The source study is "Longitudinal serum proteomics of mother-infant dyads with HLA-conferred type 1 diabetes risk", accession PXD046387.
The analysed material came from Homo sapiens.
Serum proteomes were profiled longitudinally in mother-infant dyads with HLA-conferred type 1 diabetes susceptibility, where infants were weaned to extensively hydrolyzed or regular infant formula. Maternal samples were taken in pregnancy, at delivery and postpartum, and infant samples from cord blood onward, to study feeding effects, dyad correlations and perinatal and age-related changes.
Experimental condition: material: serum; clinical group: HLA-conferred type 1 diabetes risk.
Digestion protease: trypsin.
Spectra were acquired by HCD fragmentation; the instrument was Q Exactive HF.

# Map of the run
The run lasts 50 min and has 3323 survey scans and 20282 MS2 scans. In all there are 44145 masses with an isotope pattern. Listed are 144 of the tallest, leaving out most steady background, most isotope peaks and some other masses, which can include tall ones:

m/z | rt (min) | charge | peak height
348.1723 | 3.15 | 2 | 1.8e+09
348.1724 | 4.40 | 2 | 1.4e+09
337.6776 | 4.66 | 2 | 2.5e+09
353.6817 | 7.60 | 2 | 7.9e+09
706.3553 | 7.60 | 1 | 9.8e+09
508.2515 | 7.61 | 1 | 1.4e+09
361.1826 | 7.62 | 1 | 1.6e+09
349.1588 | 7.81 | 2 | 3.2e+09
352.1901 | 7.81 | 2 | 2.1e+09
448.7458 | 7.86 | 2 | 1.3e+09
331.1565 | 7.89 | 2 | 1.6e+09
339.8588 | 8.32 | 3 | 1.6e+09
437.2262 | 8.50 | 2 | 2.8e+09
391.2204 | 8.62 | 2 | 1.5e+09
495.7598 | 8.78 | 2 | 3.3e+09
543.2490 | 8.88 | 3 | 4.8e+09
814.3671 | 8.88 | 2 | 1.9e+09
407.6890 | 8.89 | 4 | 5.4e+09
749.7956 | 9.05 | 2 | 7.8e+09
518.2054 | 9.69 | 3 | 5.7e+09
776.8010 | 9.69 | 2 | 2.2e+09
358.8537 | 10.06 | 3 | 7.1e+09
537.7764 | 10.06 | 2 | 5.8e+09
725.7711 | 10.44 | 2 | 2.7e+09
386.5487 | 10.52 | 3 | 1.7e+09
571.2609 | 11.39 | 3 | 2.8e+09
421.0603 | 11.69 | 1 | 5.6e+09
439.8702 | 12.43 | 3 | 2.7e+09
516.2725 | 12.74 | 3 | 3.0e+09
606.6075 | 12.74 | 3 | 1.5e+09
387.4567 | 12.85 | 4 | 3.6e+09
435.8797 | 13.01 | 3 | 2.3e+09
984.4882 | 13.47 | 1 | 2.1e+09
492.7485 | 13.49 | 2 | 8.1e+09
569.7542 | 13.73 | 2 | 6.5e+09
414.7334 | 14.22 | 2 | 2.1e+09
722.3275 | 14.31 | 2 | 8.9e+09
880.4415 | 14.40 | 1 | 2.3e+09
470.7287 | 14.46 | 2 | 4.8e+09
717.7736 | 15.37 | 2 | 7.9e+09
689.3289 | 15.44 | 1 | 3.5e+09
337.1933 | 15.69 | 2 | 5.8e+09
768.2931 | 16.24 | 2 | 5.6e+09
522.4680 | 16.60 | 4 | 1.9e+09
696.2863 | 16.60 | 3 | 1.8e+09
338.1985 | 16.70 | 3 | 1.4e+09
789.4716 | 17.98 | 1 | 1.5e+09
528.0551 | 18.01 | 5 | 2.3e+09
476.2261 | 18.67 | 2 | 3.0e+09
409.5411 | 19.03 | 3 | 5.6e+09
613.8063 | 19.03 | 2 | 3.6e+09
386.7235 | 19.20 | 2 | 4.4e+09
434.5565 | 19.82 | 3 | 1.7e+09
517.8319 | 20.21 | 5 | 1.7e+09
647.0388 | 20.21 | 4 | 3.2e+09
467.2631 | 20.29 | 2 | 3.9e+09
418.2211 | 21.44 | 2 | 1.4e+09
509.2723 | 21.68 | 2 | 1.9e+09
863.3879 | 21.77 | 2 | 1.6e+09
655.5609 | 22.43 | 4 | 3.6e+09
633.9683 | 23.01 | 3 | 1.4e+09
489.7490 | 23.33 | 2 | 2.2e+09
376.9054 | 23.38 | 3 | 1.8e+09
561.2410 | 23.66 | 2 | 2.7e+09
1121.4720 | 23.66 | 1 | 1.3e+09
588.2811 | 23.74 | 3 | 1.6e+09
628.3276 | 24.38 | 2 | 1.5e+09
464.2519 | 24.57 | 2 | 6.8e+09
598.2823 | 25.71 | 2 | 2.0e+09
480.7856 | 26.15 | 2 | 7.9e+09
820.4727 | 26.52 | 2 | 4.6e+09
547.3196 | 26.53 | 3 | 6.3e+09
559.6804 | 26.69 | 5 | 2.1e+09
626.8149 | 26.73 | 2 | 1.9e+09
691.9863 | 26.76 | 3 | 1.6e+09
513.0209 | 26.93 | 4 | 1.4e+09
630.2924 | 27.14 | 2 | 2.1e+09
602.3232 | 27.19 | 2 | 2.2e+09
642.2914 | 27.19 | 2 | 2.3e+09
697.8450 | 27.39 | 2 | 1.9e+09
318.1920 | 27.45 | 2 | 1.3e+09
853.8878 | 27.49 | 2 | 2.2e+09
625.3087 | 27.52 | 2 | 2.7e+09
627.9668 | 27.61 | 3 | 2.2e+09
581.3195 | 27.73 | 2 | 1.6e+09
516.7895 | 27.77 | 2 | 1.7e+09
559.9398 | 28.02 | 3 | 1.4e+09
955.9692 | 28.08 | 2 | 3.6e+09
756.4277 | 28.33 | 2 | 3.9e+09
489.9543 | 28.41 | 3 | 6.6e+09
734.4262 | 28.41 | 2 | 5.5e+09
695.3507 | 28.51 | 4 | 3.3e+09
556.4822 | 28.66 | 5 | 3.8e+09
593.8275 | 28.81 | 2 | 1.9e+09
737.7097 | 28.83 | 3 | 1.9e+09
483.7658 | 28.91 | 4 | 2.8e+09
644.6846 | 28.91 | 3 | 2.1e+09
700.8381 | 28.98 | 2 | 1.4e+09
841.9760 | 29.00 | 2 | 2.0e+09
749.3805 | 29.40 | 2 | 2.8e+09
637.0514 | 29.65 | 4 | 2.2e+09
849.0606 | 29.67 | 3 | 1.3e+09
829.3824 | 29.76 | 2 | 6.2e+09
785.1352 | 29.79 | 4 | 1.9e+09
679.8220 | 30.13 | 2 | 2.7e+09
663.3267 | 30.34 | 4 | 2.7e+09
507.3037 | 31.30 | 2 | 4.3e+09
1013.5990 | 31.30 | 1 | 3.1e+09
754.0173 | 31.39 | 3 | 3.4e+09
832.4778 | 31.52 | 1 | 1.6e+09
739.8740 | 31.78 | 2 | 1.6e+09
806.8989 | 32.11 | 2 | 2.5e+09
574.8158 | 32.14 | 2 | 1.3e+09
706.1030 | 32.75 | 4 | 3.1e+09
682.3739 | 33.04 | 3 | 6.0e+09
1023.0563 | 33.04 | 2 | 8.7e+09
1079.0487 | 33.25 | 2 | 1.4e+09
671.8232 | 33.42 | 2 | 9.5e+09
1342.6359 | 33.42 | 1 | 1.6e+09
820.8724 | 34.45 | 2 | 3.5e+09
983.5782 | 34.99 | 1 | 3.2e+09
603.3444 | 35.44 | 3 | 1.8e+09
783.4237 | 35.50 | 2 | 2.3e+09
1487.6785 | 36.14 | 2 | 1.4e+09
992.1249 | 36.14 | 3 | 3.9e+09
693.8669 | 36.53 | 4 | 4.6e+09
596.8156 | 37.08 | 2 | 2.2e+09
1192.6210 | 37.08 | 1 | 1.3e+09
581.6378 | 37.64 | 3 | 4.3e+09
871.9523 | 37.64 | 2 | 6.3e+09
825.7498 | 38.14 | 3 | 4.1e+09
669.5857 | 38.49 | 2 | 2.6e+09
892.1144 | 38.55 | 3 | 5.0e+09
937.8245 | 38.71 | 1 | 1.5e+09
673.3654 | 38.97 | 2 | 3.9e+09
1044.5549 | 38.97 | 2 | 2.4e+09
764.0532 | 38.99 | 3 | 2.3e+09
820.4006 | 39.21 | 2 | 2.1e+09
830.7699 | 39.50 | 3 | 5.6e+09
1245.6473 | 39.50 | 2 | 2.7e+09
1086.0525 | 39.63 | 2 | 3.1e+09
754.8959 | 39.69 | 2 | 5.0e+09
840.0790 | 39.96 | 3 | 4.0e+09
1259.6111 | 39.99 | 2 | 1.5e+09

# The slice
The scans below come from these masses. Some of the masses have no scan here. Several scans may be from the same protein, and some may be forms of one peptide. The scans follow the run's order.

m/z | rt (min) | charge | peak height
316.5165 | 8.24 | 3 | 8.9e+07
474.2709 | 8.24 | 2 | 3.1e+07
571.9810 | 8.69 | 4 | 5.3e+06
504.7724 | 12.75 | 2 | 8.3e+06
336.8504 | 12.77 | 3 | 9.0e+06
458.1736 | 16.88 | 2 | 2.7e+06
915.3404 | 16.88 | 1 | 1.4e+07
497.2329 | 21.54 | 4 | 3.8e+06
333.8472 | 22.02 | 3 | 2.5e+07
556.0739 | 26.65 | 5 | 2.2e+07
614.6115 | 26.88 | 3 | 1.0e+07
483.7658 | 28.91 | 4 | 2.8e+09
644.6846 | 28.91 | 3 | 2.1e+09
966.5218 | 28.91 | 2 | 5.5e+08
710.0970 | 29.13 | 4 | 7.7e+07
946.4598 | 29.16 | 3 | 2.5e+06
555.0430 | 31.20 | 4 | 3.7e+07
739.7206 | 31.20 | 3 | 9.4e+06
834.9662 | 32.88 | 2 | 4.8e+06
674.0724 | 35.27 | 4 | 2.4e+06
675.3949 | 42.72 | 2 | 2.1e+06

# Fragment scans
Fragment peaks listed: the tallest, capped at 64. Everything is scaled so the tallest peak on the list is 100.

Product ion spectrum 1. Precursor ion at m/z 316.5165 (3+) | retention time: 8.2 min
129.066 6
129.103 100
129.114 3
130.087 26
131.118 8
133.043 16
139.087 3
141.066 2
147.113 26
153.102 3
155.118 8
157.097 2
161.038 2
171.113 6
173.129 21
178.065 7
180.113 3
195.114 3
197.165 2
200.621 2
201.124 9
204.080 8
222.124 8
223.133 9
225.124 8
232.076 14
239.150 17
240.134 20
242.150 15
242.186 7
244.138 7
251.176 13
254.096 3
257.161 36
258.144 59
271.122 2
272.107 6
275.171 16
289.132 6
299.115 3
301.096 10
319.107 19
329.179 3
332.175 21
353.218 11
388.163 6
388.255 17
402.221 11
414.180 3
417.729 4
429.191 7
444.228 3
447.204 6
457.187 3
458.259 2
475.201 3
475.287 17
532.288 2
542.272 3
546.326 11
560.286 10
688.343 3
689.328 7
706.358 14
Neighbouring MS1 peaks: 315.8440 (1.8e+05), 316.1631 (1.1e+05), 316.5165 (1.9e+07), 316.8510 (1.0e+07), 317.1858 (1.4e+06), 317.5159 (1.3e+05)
Peak labels: 147.113 y(1); 275.171 y(2); 388.255 y(3); 475.287 y(4); 546.326 y(5); 706.358 y(6); 417.729 y(7)²⁺; 242.186 b(2); 402.221 b(3); 560.286 b(5); 129.103 y(1)-H2O; 130.087 y(1)-NH3; 257.161 y(2)-H2O; 258.144 y(2)-NH3; 458.259 y(4)-NH3; 688.343 y(6)-H2O; 689.328 y(6)-NH3; 542.272 b(5)-H2O; 532.288 a(5); 301.096 int C[Carbamidomethyl]AS-H2O; 319.107 int C[Carbamidomethyl]AS; 329.179 int SLQ; 447.204 int KC[Carbamidomethyl]AS; 133.043 Imm-C(cam)
Likeliest peptide: LKC[Carbamidomethyl]ASLQK
Confidence: firm, 99%
Other candidates: -
Protein: Albumin (ALB, P02768)

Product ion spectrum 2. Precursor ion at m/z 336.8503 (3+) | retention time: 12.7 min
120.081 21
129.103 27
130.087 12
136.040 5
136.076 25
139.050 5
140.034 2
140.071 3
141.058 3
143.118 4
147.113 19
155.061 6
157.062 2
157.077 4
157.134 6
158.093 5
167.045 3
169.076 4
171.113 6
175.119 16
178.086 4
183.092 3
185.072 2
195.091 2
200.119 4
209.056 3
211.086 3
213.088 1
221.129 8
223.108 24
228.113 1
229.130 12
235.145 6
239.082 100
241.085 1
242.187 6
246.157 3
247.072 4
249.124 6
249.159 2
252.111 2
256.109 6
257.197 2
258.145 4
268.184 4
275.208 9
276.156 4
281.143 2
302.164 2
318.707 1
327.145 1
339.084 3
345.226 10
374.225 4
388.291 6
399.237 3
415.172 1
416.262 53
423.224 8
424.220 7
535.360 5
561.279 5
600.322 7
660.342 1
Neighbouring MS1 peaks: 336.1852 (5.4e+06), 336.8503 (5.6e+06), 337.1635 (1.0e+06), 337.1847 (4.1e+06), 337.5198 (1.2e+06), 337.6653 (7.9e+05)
Peak labels: 147.113 y(1); 275.208 y(2); 388.291 y(3); 535.360 y(4); 268.184 y(4)²⁺; 318.707 y(5)²⁺; 129.103 y(1)-H2O; 130.087 y(1)-NH3; 257.197 y(2)-H2O; 374.225 y(6)-H2O²⁺; 120.081 Imm-F
Likeliest peptide: NEETFLKK
Confidence: good, 90%
Other candidates: -
Protein: Albumin (ALB, P02768)

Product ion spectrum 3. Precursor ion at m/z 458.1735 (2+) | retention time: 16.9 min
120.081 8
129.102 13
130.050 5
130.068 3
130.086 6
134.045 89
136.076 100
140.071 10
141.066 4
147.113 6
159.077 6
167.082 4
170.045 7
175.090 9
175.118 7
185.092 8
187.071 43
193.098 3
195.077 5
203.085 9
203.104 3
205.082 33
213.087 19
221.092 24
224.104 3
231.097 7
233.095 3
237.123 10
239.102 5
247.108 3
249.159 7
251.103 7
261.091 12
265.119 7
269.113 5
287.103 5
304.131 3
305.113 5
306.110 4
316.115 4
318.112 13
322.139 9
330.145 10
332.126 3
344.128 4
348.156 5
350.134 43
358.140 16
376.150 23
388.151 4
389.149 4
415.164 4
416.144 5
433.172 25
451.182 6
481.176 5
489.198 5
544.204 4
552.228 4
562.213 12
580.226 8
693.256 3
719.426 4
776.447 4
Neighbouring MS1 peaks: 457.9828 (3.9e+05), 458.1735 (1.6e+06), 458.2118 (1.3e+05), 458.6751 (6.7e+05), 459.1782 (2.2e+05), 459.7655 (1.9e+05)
Peak labels: 134.045 y(1); 205.082 y(2); 231.097 b(2); 451.182 b(4); 580.226 b(5); 187.071 y(2)-H2O; 318.112 y(3)-H2O; 213.087 b(2)-H2O; 376.150 b(3)-H2O; 433.172 b(4)-H2O; 562.213 b(5)-H2O; 693.256 b(6)-H2O; 203.104 a(2); 552.228 a(5); 175.090 int MA-CO; 193.098 int YG-CO; 203.085 int MA; 221.092 int YG; 233.095 int EM-CO; 237.123 int TY-CO; 247.108 int TY-H2O; 261.091 int EM; 265.119 int TY; 304.131 int TYG-H2O; 322.139 int TYG; 332.126 int EMA; 350.134 int YGE; 389.149 int GEMA; 481.176 int YGEM; 136.076 Imm-Y
Likeliest peptide: ETYGEMAD
Confidence: firm, 99%
Other candidates: -
Protein: Albumin (ALB, P02768)

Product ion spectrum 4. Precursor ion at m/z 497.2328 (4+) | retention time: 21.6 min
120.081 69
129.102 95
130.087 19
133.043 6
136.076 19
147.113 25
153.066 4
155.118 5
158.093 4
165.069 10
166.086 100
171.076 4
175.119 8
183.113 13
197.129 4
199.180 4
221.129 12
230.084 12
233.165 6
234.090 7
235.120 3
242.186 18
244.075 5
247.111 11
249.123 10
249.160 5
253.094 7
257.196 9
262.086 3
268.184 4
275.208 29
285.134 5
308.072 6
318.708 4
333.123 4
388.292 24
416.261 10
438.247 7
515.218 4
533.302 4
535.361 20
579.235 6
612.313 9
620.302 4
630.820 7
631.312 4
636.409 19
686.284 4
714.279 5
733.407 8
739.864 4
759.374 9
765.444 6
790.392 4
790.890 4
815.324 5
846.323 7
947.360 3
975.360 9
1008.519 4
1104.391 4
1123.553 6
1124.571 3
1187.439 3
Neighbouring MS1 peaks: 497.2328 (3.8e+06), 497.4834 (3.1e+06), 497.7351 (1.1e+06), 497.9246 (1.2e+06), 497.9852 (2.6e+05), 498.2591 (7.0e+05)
Against scan 2, the neutral mass is about 977.37 Da heavier. Recurring here: that scan's y(1), y(2), y(3), y(4), y(4)²⁺ and y(5)²⁺.
Peak labels: 147.113 y(1); 275.208 y(2); 388.292 y(3); 535.361 y(4); 268.184 y(4)²⁺; 636.409 y(5); 318.708 y(5)²⁺; 765.444 y(6); 1123.553 y(9); 630.820 y(10)²⁺; 739.864 y(12)²⁺; 790.392 y(13)²⁺; 247.111 b(2); 129.102 y(1)-H2O; 130.087 y(1)-NH3; 257.196 y(2)-H2O; 183.113 b(2)-CH4SO; 333.123 int C[Carbamidomethyl]TA; 120.081 Imm-F; 133.043 Imm-C(cam); 790.890 y(13)²⁺ iso1
Likeliest peptide: VM[Oxidation]C[Carbamidomethyl]TAFHDNEETFLKK
Confidence: firm, 99%
Other candidates: -
Protein: Albumin (ALB, P02768)

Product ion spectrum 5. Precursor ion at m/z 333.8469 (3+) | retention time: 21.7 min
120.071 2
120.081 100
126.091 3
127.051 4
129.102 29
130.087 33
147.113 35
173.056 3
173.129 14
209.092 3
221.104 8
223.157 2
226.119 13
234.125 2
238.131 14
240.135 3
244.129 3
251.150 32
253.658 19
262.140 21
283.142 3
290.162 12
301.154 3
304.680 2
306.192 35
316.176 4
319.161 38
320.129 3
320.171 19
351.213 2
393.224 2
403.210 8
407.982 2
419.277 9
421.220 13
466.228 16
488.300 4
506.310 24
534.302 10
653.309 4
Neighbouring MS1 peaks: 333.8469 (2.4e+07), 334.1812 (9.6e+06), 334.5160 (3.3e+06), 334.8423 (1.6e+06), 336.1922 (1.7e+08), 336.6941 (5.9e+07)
Peak labels: 147.113 y(1); 262.140 y(2); 319.161 y(3); 466.228 y(4); 290.162 y(5)²⁺; 320.171 b(3); 421.220 b(4); 534.302 b(5); 129.102 y(1)-H2O; 130.087 y(1)-NH3; 244.129 y(2)-H2O; 301.154 y(3)-H2O; 403.210 b(4)-H2O; 393.224 a(4); 506.310 a(5); 173.056 int GD; 223.157 int LH-CO; 251.150 int LH; 120.081 Imm-F
Likeliest peptide: S[Dehydrated]LHTLFGDK
Confidence: tentative, 60%
Other candidates: SLHT[Dehydrated]LFGDK, speculative, 25%; something unlisted, speculative, 15%
Same sequence; the site is what is uncertain.
Protein: Albumin (ALB, P02768)

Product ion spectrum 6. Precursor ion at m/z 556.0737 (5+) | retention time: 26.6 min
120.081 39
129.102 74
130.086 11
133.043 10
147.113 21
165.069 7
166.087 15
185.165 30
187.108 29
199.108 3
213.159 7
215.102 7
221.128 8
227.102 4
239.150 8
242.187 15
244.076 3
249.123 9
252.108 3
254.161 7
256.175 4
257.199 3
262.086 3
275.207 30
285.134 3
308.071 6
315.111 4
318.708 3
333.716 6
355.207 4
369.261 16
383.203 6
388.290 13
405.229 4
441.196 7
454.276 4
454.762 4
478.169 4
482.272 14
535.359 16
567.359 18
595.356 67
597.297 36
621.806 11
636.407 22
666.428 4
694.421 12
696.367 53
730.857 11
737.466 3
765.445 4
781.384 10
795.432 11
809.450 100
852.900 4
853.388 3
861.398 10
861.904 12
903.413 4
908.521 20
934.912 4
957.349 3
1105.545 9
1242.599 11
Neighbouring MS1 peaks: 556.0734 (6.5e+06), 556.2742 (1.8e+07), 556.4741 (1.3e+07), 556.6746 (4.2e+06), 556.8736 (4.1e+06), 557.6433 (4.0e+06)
Against scan 4, the neutral mass is about 790.43 Da heavier. The peaks in common include that scan's y(1), y(2), y(3), y(4), y(5), y(5)²⁺ and y(6).
Peak labels: 147.113 y(1); 275.207 y(2); 388.290 y(3); 535.359 y(4); 636.407 y(5); 318.708 y(5)²⁺; 765.445 y(6); 1105.545 y(9); 1242.599 y(10); 621.806 y(10)²⁺; 730.857 y(12)²⁺; 781.384 y(13)²⁺; 861.398 y(14)²⁺; 934.912 y(15)²⁺; 213.159 b(2); 369.261 b(3); 595.356 b(5); 694.421 b(6); 809.450 b(7); 405.229 b(7)²⁺; 908.521 b(8); 454.762 b(8)²⁺; 129.102 y(1)-H2O; 130.086 y(1)-NH3; 185.165 a(2); 567.359 a(5); 666.428 a(6); 187.108 int VD-CO; 199.108 int PE-CO; 215.102 int VD; 221.128 int TF-CO; 227.102 int PE; 242.187 int LK; 244.076 int C[Carbamidomethyl]T-H2O; 249.123 int TF; 254.161 int RP; 256.175 int VR; 262.086 int C[Carbamidomethyl]T; 285.134 int FH; 308.071 int M[Oxidation]C[Carbamidomethyl]; 383.203 int RPE; 441.196 int PEVD; 478.169 int HD[Dehydrated]NE; 482.272 int VRPE; 120.081 Imm-F; 133.043 Imm-C(cam); 861.904 y(14)²⁺ iso1
Likeliest peptide: LVRPEVDVM[Oxidation]C[Carbamidomethyl]TAFHD[Dehydrated]NEETFLKK
Confidence: fair, 65%
Other candidates: LVRPEVDVM[Oxidation]C[Carbamidomethyl]TAFHDNE[Dehydrated]ETFLKK, speculative, 25%; something unlisted, speculative, 10%
Same sequence; the site is what is uncertain.
Protein: Albumin (ALB, P02768)

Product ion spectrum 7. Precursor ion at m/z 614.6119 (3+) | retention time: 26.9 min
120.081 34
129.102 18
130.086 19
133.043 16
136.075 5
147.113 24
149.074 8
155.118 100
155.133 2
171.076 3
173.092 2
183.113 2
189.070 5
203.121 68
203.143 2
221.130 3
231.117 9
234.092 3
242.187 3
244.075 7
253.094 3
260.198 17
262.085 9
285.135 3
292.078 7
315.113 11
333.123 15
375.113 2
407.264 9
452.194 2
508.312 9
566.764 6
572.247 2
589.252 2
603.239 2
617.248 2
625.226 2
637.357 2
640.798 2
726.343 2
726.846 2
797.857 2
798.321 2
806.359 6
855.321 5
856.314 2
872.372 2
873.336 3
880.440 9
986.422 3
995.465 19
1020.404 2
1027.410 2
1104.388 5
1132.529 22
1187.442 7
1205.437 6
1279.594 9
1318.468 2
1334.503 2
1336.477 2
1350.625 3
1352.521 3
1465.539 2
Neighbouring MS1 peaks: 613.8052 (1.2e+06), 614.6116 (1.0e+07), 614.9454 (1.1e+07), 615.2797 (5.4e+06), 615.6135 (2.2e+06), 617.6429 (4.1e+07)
Peak labels: 147.113 y(1); 260.198 y(2); 407.264 y(3); 508.312 y(4); 637.357 y(5); 880.440 y(7); 995.465 y(8); 1132.529 y(9); 566.764 y(9)²⁺; 1279.594 y(10); 1350.625 y(11); 726.343 y(12)²⁺; 806.359 y(13)²⁺; 231.117 b(2); 603.239 b(10)²⁺; 1334.503 b(11); 129.102 y(1)-H2O; 130.086 y(1)-NH3; 242.187 y(2)-H2O; 203.121 a(2); 173.092 int TA; 234.092 int C[Carbamidomethyl]T-CO; 244.075 int C[Carbamidomethyl]T-H2O; 253.094 int HD; 262.085 int C[Carbamidomethyl]T; 285.135 int FH; 292.078 int MC[Carbamidomethyl]; 315.113 int C[Carbamidomethyl]TA-H2O; 333.123 int C[Carbamidomethyl]TA; 120.081 Imm-F; 133.043 Imm-C(cam); 726.846 y(12)²⁺ iso1
Likeliest peptide: VMC[Carbamidomethyl]TAFHDNEETFLK
Confidence: firm, 99%
Other candidates: -
Protein: Albumin (ALB, P02768)

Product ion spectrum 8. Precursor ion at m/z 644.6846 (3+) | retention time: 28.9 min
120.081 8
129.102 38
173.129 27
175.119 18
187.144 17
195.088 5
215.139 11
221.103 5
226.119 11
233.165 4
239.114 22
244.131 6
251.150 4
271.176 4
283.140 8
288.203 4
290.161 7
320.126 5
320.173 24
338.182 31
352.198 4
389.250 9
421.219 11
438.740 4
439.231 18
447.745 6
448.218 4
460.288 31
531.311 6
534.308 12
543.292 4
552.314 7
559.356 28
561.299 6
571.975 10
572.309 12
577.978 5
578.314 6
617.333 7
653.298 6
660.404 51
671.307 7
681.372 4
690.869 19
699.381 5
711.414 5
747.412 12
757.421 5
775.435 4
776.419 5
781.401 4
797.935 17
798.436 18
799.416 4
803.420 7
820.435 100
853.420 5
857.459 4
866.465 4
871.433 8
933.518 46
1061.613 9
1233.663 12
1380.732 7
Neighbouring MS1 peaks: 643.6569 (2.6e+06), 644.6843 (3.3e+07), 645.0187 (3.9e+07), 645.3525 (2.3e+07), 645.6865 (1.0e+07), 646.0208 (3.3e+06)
Peak labels: 175.119 y(1); 288.203 y(2); 389.250 y(3); 460.288 y(4); 559.356 y(5); 660.404 y(6); 820.435 y(7); 933.518 y(8); 1061.613 y(9); 531.311 y(9)²⁺; 1233.663 y(11); 617.333 y(11)²⁺; 1380.732 y(12); 690.869 y(12)²⁺; 747.412 y(13)²⁺; 797.935 y(14)²⁺; 866.465 y(15)²⁺; 577.978 y(15)³⁺; 338.182 b(3); 439.231 b(4); 552.314 b(5); 699.381 b(6); 871.433 b(8); 271.176 y(2)-NH3; 857.459 y(15)-H2O²⁺; 320.173 b(3)-H2O; 421.219 b(4)-H2O; 534.308 b(5)-H2O; 681.372 b(6)-H2O; 853.420 b(8)-H2O; 173.129 a(2); 187.144 int TL-CO; 215.139 int TL; 221.103 int HT-H2O; 239.114 int HT; 244.131 int DK; 251.150 int LH; 320.126 int FGD; 352.198 int LHT; 448.218 int FGDK; 120.081 Imm-F; 578.314 y(15)³⁺ iso1; 798.436 y(14)²⁺ iso1
Likeliest peptide: SLHTLFGDKLC[Carbamidomethyl]TVATLR
Confidence: firm, 99%
Other candidates: -
Protein: Albumin (ALB, P02768)

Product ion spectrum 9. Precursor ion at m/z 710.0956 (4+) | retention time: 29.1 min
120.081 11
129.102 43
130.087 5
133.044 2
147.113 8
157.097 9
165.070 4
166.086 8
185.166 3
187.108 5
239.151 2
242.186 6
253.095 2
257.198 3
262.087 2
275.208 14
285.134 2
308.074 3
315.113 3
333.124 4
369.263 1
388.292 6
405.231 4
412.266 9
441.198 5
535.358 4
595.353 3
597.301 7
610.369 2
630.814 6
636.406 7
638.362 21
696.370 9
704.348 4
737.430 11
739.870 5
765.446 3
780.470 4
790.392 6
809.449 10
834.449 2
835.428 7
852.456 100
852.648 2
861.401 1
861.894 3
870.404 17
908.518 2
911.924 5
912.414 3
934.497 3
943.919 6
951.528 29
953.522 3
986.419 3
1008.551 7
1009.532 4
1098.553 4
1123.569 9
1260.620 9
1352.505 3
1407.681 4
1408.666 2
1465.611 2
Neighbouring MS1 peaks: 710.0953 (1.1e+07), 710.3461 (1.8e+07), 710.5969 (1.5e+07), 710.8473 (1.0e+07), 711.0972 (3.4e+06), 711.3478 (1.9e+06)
Compared with scan 4, this peptide measures about 851.45 Da heavier. Shared peaks include scan 4's y(3), y(4), y(5), y(6), y(9), y(10)²⁺, y(12)²⁺ and y(13)²⁺. Shifted by that mass: scan 4's b(2) to 1098.553 (b(9) here).
Peak labels: 147.113 y(1); 275.208 y(2); 388.292 y(3); 535.358 y(4); 636.406 y(5); 765.446 y(6); 1123.569 y(9); 1260.620 y(10); 630.814 y(10)²⁺; 1407.681 y(11); 704.348 y(11)²⁺; 739.870 y(12)²⁺; 790.392 y(13)²⁺; 870.404 y(14)²⁺; 943.919 y(15)²⁺; 861.401 y(21)³⁺; 157.097 b(1); 412.266 b(3); 638.362 b(5); 737.430 b(6); 852.456 b(7); 951.528 b(8); 1098.553 b(9); 130.087 y(1)-NH3; 257.198 y(2)-H2O; 861.894 y(14)-NH3²⁺; 911.924 y(15)-CH4SO²⁺; 834.449 b(7)-H2O; 835.428 b(7)-NH3; 934.497 b(8)-NH3; 129.102 a(1); 610.369 a(5); 242.186 int LK; 253.095 int HD; 262.087 int C[Carbamidomethyl]T; 285.134 int FH; 308.074 int M[Oxidation]C[Carbamidomethyl]; 315.113 int C[Carbamidomethyl]TA-H2O; 333.124 int C[Carbamidomethyl]TA; 441.198 int PEVD; 120.081 Imm-F; 133.044 Imm-C(cam)
Likeliest peptide: [Carbamyl]-LVRPEVDVM[Oxidation]C[Carbamidomethyl]TAFHDNEETFLKK
Confidence: good, 85%
Other candidates: something unlisted, speculative, 15%
Protein: Albumin (ALB, P02768)

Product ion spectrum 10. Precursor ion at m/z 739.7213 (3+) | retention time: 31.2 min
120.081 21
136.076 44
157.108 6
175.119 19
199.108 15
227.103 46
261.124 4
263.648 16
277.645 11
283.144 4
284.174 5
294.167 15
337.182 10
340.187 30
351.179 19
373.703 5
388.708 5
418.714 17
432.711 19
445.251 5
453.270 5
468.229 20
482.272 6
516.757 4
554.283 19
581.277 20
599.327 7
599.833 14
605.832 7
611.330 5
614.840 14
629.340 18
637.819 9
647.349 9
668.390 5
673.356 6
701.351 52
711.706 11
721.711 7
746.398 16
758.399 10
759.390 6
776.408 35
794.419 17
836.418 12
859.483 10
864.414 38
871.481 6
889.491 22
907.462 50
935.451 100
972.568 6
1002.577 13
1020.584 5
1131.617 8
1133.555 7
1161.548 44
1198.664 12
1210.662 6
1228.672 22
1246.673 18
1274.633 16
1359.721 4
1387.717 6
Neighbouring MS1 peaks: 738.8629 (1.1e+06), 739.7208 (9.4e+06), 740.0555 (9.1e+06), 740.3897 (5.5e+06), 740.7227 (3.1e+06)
Peak labels: 175.119 y(1); 294.167 b(2); 554.283 b(4); 277.645 b(4)²⁺; 701.351 b(5); 351.179 b(5)²⁺; 864.414 b(6); 432.711 b(6)²⁺; 935.451 b(7); 468.229 b(7)²⁺; 516.757 b(8)²⁺; 1161.548 b(9); 581.277 b(9)²⁺; 1274.633 b(10); 637.819 b(10)²⁺; 1387.717 b(11); 157.108 y(1)-H2O; 673.356 a(5); 836.418 a(6); 907.462 a(7); 1133.555 a(9); 1359.721 a(11); 199.108 int PE-CO; 227.103 int PE; 261.124 int PY; 340.187 int PEL; 453.270 int PELL; 120.081 Imm-F; 136.076 Imm-Y
Likeliest peptide: RHPYFYAPELLFFAK[Hex]R
Confidence: good, 85%
Other candidates: something unlisted, speculative, 15%
Protein: Albumin (ALB, P02768)

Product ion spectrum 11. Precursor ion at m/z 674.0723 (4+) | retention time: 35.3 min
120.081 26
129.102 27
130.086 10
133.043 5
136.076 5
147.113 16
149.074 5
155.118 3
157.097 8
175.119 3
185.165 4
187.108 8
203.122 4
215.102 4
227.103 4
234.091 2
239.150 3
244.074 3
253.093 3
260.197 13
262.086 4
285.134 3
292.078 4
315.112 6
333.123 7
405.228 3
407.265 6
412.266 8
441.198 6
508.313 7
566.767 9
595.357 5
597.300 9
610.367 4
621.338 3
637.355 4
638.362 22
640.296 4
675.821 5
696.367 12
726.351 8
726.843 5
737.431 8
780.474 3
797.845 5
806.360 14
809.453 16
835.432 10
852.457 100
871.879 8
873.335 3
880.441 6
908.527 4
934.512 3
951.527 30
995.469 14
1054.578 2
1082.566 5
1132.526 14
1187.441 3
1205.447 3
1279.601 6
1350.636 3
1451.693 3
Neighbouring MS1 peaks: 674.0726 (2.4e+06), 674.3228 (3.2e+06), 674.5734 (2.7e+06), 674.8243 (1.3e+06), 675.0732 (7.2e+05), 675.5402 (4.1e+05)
Compared with scan 9, the neutral mass is about 144.09 Da lighter. The peaks in common include scan 9's b(1), b(3), b(5), b(6), b(7), b(8) and y(1). Moved by the same mass, divided by the ion's charge: scan 9's y(15)²⁺ to 871.879 (y(14)²⁺ here).
Peak labels: 147.113 y(1); 260.197 y(2); 407.265 y(3); 508.313 y(4); 637.355 y(5); 880.441 y(7); 995.469 y(8); 1132.526 y(9); 566.767 y(9)²⁺; 1279.601 y(10); 640.296 y(10)²⁺; 1350.636 y(11); 675.821 y(11)²⁺; 1451.693 y(12); 806.360 y(13)²⁺; 871.879 y(14)²⁺; 157.097 b(1); 412.266 b(3); 638.362 b(5); 737.431 b(6); 852.457 b(7); 951.527 b(8); 1082.566 b(9); 130.086 y(1)-NH3; 797.845 y(13)-NH3²⁺; 621.338 b(5)-NH3; 835.432 b(7)-NH3; 129.102 a(1); 610.367 a(5); 1054.578 a(9); 187.108 int VD-CO; 215.102 int VD; 227.103 int PE; 234.091 int C[Carbamidomethyl]T-CO; 244.074 int C[Carbamidomethyl]T-H2O; 253.093 int HD; 262.086 int C[Carbamidomethyl]T; 285.134 int FH; 292.078 int MC[Carbamidomethyl]; 315.112 int C[Carbamidomethyl]TA-H2O; 333.123 int C[Carbamidomethyl]TA; 441.198 int PEVD; 120.081 Imm-F; 133.043 Imm-C(cam)
Likeliest peptide: [Carbamyl]-LVRPEVDVMC[Carbamidomethyl]TAFHDNEETFLK
Confidence: good, 90%
Other candidates: -
Protein: Albumin (ALB, P02768)

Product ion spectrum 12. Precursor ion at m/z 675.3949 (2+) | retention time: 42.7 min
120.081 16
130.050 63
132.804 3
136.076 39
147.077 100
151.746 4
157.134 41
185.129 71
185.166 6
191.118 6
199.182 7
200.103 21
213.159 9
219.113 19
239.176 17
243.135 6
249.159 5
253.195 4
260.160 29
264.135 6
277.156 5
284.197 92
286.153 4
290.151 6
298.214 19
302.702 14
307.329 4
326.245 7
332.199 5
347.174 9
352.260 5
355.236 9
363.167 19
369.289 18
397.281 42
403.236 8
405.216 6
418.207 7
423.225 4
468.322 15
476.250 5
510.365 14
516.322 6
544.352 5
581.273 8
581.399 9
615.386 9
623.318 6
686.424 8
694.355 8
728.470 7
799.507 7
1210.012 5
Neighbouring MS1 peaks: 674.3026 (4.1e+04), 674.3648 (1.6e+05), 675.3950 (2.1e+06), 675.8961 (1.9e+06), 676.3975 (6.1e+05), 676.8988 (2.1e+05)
Peak labels: 147.077 y(1); 260.160 y(2); 423.225 y(3); 185.129 b(2); 284.197 b(3); 397.281 b(4); 510.365 b(5); 581.399 b(6); 728.470 b(7); 799.507 b(8); 130.050 y(1)-NH3; 243.135 y(2)-NH3; 405.216 y(3)-H2O; 157.134 a(2); 369.289 a(4); 185.166 int LV-CO; 191.118 int AF-CO; 200.103 int AQ; 213.159 int LV; 219.113 int AF; 249.159 int YL-CO; 277.156 int YL; 290.151 int AFA; 298.214 int LIA; 326.245 int LVL; 332.199 int IAF; 347.174 int FAQ; 363.167 int AQY; 403.236 int IAFA; 418.207 int AFAQ; 476.250 int AQYL; 120.081 Imm-F; 136.076 Imm-Y
Likeliest peptide: ALVLIAFAQYLQ
Confidence: firm, 99%
Other candidates: -
Protein: Albumin (ALB, P02768)

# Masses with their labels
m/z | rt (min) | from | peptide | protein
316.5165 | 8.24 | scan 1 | LKC[Carbamidomethyl]ASLQK | ALB
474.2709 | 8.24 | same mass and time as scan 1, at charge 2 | LKC[Carbamidomethyl]ASLQK | ALB
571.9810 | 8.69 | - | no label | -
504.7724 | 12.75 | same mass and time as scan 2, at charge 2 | NEETFLKK | ALB
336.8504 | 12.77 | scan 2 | NEETFLKK | ALB
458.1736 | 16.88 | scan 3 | ETYGEMAD | ALB
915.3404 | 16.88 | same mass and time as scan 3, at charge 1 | ETYGEMAD | ALB
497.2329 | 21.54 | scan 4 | VM[Oxidation]C[Carbamidomethyl]TAFHDNEETFLKK | ALB
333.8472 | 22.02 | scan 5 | S[Dehydrated]LHTLFGDK (site uncertain) | ALB
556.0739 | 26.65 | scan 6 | LVRPEVDVM[Oxidation]C[Carbamidomethyl]TAFHD[Dehydrated]NEETFLKK (site uncertain) | ALB
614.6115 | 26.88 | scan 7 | VMC[Carbamidomethyl]TAFHDNEETFLK | ALB
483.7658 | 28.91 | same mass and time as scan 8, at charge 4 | SLHTLFGDKLC[Carbamidomethyl]TVATLR | ALB
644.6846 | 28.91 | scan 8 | SLHTLFGDKLC[Carbamidomethyl]TVATLR | ALB
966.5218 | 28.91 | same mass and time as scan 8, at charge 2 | SLHTLFGDKLC[Carbamidomethyl]TVATLR | ALB
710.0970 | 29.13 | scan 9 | [Carbamyl]-LVRPEVDVM[Oxidation]C[Carbamidomethyl]TAFHDNEETFLKK | ALB
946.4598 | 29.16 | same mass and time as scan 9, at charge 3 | [Carbamyl]-LVRPEVDVM[Oxidation]C[Carbamidomethyl]TAFHDNEETFLKK | ALB
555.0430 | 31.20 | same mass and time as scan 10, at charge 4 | RHPYFYAPELLFFAK[Hex]R | ALB
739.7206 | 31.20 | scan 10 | RHPYFYAPELLFFAK[Hex]R | ALB
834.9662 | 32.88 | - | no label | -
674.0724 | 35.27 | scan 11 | [Carbamyl]-LVRPEVDVMC[Carbamidomethyl]TAFHDNEETFLK | ALB
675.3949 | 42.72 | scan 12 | ALVLIAFAQYLQ | ALB

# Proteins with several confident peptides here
- Scans 1, 2, 3, 4, 5, 6, 7, 8, 9, 10, 11 and 12: 11 peptides of Albumin (ALB, P02768). These scans cover residues 45-56, 89-113, 139-161, 169-184 and 222-229 of its 609 residues.